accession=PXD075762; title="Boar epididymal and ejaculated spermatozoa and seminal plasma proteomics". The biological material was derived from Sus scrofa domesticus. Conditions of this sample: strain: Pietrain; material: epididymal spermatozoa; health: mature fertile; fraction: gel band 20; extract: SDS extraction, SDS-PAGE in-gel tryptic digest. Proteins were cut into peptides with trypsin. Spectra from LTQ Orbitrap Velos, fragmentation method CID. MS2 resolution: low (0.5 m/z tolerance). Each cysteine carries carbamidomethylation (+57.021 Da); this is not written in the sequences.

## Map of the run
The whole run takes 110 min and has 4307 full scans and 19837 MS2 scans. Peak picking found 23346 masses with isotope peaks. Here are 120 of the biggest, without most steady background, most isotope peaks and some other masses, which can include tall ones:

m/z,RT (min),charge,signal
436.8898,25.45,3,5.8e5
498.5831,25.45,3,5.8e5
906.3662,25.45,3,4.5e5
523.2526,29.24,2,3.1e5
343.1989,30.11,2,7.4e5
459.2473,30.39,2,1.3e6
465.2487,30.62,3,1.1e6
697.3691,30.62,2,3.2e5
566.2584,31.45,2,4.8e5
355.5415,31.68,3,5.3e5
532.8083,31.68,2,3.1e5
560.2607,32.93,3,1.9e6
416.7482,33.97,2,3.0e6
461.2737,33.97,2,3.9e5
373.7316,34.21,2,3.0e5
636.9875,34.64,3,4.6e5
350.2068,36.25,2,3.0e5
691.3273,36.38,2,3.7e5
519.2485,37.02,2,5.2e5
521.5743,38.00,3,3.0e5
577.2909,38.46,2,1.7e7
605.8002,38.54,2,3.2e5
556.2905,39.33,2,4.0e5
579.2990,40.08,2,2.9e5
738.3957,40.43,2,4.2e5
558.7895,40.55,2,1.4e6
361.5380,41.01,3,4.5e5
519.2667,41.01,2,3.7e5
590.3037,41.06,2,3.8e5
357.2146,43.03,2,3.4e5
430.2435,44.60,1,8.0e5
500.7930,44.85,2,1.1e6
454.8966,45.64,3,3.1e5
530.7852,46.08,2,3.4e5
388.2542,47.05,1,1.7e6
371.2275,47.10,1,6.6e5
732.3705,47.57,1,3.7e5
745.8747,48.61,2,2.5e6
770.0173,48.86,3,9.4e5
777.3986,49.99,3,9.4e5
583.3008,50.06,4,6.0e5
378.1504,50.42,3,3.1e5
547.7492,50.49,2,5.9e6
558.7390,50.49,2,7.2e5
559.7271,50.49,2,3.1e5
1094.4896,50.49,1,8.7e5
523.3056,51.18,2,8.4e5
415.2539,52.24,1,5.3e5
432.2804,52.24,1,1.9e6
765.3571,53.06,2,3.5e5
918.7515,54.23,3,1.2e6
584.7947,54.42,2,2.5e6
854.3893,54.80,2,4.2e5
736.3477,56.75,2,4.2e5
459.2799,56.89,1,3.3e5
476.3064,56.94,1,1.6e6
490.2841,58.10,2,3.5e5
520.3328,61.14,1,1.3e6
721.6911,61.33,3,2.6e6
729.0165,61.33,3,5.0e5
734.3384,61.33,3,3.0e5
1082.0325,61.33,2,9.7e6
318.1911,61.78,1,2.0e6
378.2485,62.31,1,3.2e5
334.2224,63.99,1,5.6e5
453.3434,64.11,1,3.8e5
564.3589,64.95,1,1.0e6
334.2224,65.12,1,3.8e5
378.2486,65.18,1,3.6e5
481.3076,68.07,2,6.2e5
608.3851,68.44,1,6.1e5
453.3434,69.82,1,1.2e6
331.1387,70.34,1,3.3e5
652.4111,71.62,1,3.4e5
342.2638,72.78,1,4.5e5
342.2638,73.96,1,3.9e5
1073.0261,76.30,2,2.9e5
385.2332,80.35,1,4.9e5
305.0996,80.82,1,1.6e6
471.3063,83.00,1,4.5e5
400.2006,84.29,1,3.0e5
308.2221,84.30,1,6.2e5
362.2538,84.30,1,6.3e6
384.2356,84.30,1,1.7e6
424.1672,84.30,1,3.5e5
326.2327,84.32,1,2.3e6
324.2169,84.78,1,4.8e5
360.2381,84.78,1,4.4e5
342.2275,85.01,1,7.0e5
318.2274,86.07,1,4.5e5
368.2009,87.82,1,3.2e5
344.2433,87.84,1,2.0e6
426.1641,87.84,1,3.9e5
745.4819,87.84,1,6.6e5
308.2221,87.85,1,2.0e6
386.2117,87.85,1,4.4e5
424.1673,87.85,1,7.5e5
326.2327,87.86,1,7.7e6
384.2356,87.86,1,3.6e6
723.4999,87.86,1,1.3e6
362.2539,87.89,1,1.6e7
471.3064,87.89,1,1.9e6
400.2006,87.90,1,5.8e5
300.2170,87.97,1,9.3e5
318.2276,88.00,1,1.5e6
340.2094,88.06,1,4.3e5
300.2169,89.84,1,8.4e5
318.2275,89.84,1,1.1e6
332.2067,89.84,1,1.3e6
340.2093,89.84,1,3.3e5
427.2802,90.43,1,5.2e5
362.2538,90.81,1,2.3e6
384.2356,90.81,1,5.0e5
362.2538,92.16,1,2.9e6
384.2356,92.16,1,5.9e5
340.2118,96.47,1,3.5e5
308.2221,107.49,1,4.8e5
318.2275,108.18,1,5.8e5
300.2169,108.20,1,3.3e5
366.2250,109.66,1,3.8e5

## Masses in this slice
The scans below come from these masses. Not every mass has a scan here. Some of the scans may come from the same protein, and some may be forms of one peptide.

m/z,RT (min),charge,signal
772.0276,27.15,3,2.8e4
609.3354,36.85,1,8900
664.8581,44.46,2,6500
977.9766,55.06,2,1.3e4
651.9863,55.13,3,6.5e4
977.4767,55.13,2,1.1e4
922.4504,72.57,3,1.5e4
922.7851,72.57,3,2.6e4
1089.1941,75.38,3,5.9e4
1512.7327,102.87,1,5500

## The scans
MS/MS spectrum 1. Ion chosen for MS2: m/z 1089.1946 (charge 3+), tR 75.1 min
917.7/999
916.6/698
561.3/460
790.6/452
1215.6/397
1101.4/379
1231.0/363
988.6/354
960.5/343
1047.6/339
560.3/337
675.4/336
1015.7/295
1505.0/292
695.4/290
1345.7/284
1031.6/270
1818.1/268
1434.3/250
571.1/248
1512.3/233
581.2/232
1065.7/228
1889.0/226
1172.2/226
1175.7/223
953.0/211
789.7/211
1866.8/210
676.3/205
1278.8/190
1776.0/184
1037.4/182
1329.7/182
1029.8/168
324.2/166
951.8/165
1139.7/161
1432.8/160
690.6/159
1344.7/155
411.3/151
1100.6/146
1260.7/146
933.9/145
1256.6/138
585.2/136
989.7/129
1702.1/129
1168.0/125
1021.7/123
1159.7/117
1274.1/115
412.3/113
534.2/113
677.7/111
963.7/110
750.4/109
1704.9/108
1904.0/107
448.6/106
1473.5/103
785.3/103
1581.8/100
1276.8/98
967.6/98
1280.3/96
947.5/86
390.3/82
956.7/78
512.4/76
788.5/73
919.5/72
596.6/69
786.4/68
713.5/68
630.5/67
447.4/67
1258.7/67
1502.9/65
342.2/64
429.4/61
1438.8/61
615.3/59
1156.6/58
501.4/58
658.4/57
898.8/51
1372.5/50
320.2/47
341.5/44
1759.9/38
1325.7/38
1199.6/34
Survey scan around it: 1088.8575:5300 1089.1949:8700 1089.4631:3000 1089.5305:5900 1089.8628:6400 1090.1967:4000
Best match: LDNQGKFNAWTAQSN(deam)SASEWLQIDLGSQR (prob. 60%); or LDNQGKFNAWTAQ(deam)SNSASEWLQIDLGSQR (prob. 10%); or LDN(deam)QGKFNAWTAQSNSASEWLQIDLGSQR (prob. 5%)
Source protein: Lactadherin (MFGE8, P79385), if the peptide is right
Ions assigned under the best match: 390.3 = y3, 429.4 = y4-H2O, 447.4 = y4, 560.3 = y5, 658.4 = y6-NH3, 675.4 = y6, 788.5 = y7, 916.6 = y8, 917.7 = b8 or b17(2+), 960.5 = y17(2+), 988.6 = b9, 989.7 = b9+i, 1029.8 = y9, 1139.7 = y20(2+), 1156.6 = b10-H2O, 1215.6 = y10, 1231.0 = b22-H2O(2+) or b22-NH3(2+), 1258.7 = b11-NH3, 1329.7 = b12-NH3, 1344.7 = y11, 1438.8 = b26(2+), 1473.5 = b27-H2O(2+), 1502.9 = y13, 1704.9 = y15, 1904.0 = b18-H2O

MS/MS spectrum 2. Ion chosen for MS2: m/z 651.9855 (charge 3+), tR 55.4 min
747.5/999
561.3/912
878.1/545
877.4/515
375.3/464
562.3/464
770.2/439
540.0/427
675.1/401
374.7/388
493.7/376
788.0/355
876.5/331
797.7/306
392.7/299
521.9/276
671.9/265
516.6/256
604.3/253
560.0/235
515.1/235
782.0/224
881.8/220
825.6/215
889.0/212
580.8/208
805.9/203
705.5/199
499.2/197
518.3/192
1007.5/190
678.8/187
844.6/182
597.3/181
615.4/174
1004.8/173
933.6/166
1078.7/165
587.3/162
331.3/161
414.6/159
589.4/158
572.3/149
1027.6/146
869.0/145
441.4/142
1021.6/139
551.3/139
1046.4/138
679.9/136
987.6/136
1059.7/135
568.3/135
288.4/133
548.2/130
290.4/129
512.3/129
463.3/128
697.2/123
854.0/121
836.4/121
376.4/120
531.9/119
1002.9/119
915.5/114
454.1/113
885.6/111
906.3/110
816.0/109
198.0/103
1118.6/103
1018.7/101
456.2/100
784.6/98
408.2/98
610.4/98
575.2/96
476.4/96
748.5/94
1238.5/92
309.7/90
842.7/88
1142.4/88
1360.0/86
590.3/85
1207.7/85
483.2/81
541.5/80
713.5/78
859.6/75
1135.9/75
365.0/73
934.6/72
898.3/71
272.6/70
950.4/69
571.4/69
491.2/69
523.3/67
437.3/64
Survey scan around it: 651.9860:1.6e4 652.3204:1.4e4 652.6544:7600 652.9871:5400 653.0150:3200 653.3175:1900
Best match: SITKENYNQEWWSLR (prob. 99%)
Source protein: Angiotensin-converting enzyme (ACE, F1RRW5)
Ions assigned: 288.4 = y2, 375.3 = y3, 376.4 = y3+i, 540.0 = b9(2+), 560.0 = y8(2+), 561.3 = y4, 604.3 = b10(2+), 747.5 = y5, 748.5 = y5+i, 836.4 = b7, 859.6 = y6-NH3, 876.5 = y6, 877.4 = y13(2+), 950.4 = b8, 1078.7 = b9, 1118.6 = y8, 1207.7 = b10

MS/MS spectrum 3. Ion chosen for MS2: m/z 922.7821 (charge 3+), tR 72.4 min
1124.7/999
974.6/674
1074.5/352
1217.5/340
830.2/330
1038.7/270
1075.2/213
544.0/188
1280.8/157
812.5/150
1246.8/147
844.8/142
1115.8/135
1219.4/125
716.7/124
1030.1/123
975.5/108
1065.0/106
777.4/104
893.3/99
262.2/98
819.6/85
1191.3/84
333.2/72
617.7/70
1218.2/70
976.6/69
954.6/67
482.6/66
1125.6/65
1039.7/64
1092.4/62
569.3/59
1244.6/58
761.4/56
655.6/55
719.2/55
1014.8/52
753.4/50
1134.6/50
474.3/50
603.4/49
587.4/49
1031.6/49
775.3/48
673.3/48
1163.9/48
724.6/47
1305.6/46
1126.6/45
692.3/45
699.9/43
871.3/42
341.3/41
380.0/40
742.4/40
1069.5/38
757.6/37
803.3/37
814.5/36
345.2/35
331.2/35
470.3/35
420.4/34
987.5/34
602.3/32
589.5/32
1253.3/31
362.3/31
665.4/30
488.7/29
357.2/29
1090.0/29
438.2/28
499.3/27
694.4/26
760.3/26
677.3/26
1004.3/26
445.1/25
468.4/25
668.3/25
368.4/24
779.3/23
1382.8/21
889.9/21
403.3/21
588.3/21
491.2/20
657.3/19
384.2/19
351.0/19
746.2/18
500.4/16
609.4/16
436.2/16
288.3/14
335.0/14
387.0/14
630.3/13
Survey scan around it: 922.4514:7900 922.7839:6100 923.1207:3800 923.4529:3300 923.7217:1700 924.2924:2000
Best match: FNAWTAQSNSASEWLQ(deam)IDLGSQRR (prob. 35%); or FNAWTAQSN(deam)SASEWLQIDLGSQRR (prob. 30%); or FNAWTAQSNSASEWLQIDLGSQ(deam)RR (prob. 15%)
Source protein: Lactadherin (MFGE8, P79385), if the peptide is right
Ions assigned under the best match: 262.2 = b2, 331.2 = y2, 333.2 = b3, 716.7 = y6 or y19(3+), 812.5 = y21(3+), 819.6 = b7, 830.2 = y14(2+) or y22-H2O(3+), 974.6 = y17(2+), 1038.7 = y18(2+), 1065.0 = y19-H2O(2+), 1074.5 = y19(2+), 1115.8 = y20-H2O(2+), 1124.7 = y20(2+), 1217.5 = y21(2+), 1253.3 = y22(2+)

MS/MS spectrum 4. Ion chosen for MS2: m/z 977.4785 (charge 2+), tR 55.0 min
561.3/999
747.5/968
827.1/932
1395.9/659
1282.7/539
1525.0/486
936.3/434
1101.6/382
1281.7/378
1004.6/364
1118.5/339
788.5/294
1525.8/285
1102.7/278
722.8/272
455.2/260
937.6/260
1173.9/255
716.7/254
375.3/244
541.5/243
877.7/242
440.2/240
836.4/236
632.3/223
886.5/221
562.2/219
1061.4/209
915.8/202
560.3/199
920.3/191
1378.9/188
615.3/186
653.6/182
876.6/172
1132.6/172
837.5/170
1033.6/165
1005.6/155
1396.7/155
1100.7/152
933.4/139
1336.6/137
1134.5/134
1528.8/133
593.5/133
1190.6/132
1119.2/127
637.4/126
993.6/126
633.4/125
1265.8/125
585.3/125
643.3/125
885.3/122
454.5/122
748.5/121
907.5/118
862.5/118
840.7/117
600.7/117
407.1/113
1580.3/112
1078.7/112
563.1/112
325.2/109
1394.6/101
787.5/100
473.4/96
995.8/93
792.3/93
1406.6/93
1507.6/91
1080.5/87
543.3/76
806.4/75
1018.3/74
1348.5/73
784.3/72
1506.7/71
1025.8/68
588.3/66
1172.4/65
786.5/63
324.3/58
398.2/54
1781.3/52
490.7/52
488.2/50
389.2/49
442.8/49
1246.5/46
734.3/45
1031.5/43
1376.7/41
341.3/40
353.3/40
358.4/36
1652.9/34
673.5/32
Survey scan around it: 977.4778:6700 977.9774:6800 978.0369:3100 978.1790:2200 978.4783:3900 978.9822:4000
Same neutral mass as scan 2, in a different charge state and at about the same time. Shared peaks include that scan's b7, b9, y3, y4, y5, y6, y8 and y13(2+).
Best match: SITKENYNQEWWSLR (prob. 99%)
Source protein: Angiotensin-converting enzyme (ACE, F1RRW5)
Ions assigned: 358.4 = y3-NH3, 375.3 = y3, 543.3 = y4-H2O, 561.3 = y4, 562.2 = y4+i, 673.5 = b6, 747.5 = y5, 748.5 = y5+i, 827.1 = y12(2+), 836.4 = b7, 876.6 = y6, 877.7 = y13(2+), 1004.6 = y7, 1005.6 = y7+i, 1078.7 = b9, 1101.6 = y8-NH3, 1102.7 = y8-NH3+i, 1118.5 = y8, 1190.6 = b10-NH3, 1281.7 = y9, 1376.7 = b11-NH3, 1395.9 = y10, 1396.7 = y10+i, 1506.7 = y11-H2O, 1525.0 = y11, 1652.9 = y12

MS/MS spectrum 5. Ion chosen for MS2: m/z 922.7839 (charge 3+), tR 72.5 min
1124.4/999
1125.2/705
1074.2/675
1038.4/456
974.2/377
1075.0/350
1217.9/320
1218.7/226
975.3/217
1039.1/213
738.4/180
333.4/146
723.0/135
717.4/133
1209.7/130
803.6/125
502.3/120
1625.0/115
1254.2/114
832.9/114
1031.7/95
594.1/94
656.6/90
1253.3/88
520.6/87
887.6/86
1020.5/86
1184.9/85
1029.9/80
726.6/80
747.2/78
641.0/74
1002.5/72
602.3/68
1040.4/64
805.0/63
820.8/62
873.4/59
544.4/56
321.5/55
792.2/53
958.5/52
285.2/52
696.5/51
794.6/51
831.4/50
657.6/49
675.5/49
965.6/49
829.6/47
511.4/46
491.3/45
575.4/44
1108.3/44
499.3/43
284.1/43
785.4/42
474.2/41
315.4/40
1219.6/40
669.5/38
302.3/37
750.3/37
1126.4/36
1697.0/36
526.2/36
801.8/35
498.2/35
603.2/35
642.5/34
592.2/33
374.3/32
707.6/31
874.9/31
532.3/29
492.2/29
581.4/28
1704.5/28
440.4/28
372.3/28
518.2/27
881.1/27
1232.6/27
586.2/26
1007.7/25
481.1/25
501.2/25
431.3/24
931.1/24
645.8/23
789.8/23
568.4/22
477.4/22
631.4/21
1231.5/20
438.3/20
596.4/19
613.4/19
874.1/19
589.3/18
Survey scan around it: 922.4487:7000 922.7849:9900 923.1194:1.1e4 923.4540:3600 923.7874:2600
Best match: FNAWTAQSNSASEWLQIDLGSQ(deam)RR (prob. 35%); or FNAWTAQSN(deam)SASEWLQIDLGSQRR (prob. 25%); or FNAWTAQSNSASEWLQ(deam)IDLGSQRR (prob. 20%); or FNAWTAQ(deam)SNSASEWLQIDLGSQRR (prob. 10%)
Source protein: Lactadherin (MFGE8, P79385)
Ions assigned under the best match: 315.4 = b3-H2O, 333.4 = b3, 502.3 = b4-NH3, 594.1 = y10(2+), 717.4 = y6, 832.9 = y7, 931.1 = y16(2+), 974.2 = y17(2+), 1020.5 = b9, 1029.9 = y18-H2O(2+), 1038.4 = y18(2+), 1074.2 = y19(2+), 1124.4 = y20(2+), 1217.9 = y21(2+), 1218.7 = b22(2+), 1253.3 = y22(2+)

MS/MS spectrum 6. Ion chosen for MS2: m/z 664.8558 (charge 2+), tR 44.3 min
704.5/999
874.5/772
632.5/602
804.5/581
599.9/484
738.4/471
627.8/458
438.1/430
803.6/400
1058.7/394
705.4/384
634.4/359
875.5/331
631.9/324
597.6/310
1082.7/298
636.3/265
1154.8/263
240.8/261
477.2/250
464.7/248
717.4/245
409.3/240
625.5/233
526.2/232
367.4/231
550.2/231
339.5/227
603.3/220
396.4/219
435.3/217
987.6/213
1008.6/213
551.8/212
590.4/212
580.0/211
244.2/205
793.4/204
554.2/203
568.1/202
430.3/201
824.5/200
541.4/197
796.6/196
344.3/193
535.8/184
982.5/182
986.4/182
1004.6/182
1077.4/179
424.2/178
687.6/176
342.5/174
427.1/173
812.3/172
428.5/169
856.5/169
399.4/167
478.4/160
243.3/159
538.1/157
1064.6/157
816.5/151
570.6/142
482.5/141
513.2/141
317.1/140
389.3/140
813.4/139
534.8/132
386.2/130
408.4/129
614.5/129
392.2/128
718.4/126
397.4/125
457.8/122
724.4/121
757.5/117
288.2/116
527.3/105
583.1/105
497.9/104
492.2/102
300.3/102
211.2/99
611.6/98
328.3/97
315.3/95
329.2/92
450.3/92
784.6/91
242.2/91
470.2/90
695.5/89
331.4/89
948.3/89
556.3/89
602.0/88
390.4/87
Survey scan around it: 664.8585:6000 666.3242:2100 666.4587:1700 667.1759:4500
Best match: AQAALAVNICAAR (prob. 99%)
Source protein: a variant or close relative of T-complex protein 1 subunit zeta (CCT6A, A0A8D1NN34)
Ions assigned: 243.3 = a3, 317.1 = y3, 342.5 = b4, 438.1 = y8(2+), 477.2 = y4, 590.4 = y5, 625.5 = b7, 704.5 = y6, 705.4 = y6+i, 803.6 = y7, 874.5 = y8, 875.5 = y8+i, 987.6 = y9, 1058.7 = y10, 1154.8 = b12

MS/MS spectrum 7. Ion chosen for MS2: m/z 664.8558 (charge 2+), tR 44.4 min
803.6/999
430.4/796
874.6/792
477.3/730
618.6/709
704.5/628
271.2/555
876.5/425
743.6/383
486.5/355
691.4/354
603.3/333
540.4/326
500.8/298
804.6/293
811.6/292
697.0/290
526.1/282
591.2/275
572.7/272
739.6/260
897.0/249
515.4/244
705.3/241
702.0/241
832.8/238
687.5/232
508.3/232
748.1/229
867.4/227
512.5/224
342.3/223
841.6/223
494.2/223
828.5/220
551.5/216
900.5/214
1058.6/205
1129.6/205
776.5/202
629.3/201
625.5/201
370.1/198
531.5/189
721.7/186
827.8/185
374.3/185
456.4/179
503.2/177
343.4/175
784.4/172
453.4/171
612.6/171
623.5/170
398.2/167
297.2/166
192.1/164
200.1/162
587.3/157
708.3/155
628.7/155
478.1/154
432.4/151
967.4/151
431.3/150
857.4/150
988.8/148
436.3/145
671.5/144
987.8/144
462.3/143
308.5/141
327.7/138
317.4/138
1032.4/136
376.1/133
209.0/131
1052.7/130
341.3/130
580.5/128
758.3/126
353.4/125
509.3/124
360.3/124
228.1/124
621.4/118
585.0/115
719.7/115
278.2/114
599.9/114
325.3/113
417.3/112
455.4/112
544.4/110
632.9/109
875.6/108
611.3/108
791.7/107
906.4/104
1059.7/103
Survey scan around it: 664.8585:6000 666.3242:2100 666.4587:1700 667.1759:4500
The same precursor as scan 6 and at about the same time. The peaks in common include scan 6's b7, y3, y4, y6, y7, y8, y9 and y10.
Best match: AQAALAVNICAAR (prob. 99%)
Source protein: a variant or close relative of T-complex protein 1 subunit zeta (CCT6A, A0A8D1NN34)
Ions assigned: 200.1 = b2, 271.2 = b3, 317.4 = y3, 325.3 = b4-NH3, 342.3 = b4, 455.4 = b5, 477.3 = y4, 478.1 = y4+i, 508.3 = b6-H2O, 625.5 = b7, 704.5 = y6, 705.3 = y6+i, 739.6 = b8, 803.6 = y7, 804.6 = y7+i, 874.6 = y8, 875.6 = y8+i, 987.8 = y9, 1058.6 = y10, 1059.7 = y10+i, 1129.6 = y11

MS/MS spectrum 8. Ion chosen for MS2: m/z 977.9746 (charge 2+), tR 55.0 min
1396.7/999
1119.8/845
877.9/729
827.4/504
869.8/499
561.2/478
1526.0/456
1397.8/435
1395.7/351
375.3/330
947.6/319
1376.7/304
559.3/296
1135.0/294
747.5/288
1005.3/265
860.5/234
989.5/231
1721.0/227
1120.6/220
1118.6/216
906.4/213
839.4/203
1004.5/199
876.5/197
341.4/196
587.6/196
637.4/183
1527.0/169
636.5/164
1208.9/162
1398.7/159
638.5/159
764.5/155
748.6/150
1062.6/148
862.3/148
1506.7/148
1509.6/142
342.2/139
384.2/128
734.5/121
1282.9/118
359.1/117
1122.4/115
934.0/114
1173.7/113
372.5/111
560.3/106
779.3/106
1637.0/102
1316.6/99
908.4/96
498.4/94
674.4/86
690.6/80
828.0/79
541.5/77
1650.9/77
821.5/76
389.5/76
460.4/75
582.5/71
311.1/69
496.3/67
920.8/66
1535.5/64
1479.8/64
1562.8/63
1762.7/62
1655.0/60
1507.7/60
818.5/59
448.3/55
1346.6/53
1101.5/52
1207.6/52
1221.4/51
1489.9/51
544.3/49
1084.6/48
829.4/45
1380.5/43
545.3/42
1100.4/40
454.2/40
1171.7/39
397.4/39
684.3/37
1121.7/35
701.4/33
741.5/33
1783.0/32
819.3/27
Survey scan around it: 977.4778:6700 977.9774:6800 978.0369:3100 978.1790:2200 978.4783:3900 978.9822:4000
Best match: SITKEN(deam)YNQEWWSLR (prob. 50%); or SITKENYNQ(deam)EWWSLR (prob. 25%); or SITKENYN(deam)QEWWSLR (prob. 25%)
Source protein: Angiotensin-converting enzyme (ACE, F1RRW5)
Ions assigned under the best match: 375.3 = y3, 541.5 = b5-H2O, 544.3 = y4-NH3, 559.3 = b5, 560.3 = b5+i, 561.2 = y4, 674.4 = b6, 747.5 = y5, 748.6 = y5+i, 818.5 = y12-H2O(2+), 827.4 = y12(2+), 876.5 = y6, 877.9 = y13(2+), 1004.5 = y7, 1062.6 = b9-NH3, 1101.5 = y8-NH3, 1118.6 = y8, 1376.7 = b11-H2O, 1396.7 = y10, 1397.8 = y10+i, 1562.8 = b12-H2O, 1650.9 = b13-NH3, 1762.7 = b14-H2O

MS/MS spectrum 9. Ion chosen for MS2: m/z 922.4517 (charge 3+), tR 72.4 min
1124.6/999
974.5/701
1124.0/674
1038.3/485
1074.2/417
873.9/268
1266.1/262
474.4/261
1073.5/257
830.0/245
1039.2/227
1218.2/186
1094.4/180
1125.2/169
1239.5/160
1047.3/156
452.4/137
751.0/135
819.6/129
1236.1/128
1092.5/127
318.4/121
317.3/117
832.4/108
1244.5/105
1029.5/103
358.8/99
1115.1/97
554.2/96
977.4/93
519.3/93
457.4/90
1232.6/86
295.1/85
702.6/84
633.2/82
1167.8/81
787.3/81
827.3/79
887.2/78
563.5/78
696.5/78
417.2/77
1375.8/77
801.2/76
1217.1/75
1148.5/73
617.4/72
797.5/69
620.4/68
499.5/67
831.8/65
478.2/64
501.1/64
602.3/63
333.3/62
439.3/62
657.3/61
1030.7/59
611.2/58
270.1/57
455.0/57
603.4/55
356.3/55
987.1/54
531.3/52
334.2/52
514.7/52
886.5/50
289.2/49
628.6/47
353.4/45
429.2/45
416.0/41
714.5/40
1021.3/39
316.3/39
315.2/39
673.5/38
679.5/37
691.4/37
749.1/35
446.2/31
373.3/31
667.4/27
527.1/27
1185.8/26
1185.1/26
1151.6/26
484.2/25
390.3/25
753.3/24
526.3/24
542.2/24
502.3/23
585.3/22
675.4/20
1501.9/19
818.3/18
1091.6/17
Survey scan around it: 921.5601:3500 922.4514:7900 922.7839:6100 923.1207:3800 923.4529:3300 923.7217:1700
Best match: FNAWTAQSNSASEWLQIDLGSQRR (prob. 99%)
Source protein: Lactadherin (MFGE8, P79385)
Ions assigned: 315.2 = b3-H2O, 333.3 = b3, 358.8 = y6(2+), 519.3 = b4, 585.3 = y5-H2O, 602.3 = b5-H2O, 620.4 = b5, 633.2 = b12(2+), 691.4 = b6, 751.0 = y12(2+), 819.6 = b7, 830.0 = y14(2+), 974.5 = y17(2+), 1038.3 = y18(2+), 1115.1 = y20-H2O(2+), 1124.0 = y20(2+), 1167.8 = y10-H2O, 1185.8 = y10, 1217.1 = y21(2+), 1218.2 = b22(2+)

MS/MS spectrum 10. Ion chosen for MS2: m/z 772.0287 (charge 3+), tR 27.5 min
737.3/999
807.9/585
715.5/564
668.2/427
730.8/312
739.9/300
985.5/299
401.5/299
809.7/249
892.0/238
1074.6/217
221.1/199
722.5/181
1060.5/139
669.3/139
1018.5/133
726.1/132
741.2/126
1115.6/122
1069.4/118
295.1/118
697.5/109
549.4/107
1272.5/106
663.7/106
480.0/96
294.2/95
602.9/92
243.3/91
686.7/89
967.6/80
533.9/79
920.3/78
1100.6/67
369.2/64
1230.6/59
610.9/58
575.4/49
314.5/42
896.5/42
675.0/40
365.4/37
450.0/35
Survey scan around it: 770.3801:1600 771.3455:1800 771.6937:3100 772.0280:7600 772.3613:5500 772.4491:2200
Best match: no peptide assigned

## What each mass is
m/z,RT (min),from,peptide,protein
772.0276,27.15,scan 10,no label,-
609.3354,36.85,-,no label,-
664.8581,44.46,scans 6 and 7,AQAALAVNICAAR,a variant or close relative of CCT6A
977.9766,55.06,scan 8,SITKEN(deam)YNQEWWSLR (site uncertain),ACE
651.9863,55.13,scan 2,SITKENYNQEWWSLR,ACE
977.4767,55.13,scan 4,SITKENYNQEWWSLR,ACE
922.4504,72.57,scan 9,FNAWTAQSNSASEWLQIDLGSQRR,MFGE8
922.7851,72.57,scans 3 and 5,FNAWTAQSNSASEWLQ(deam)IDLGSQRR (only a guess),"MFGE8, if the peptide is right"
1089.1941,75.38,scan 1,LDNQGKFNAWTAQSN(deam)SASEWLQIDLGSQR (uncertain),"MFGE8, if the peptide is right"
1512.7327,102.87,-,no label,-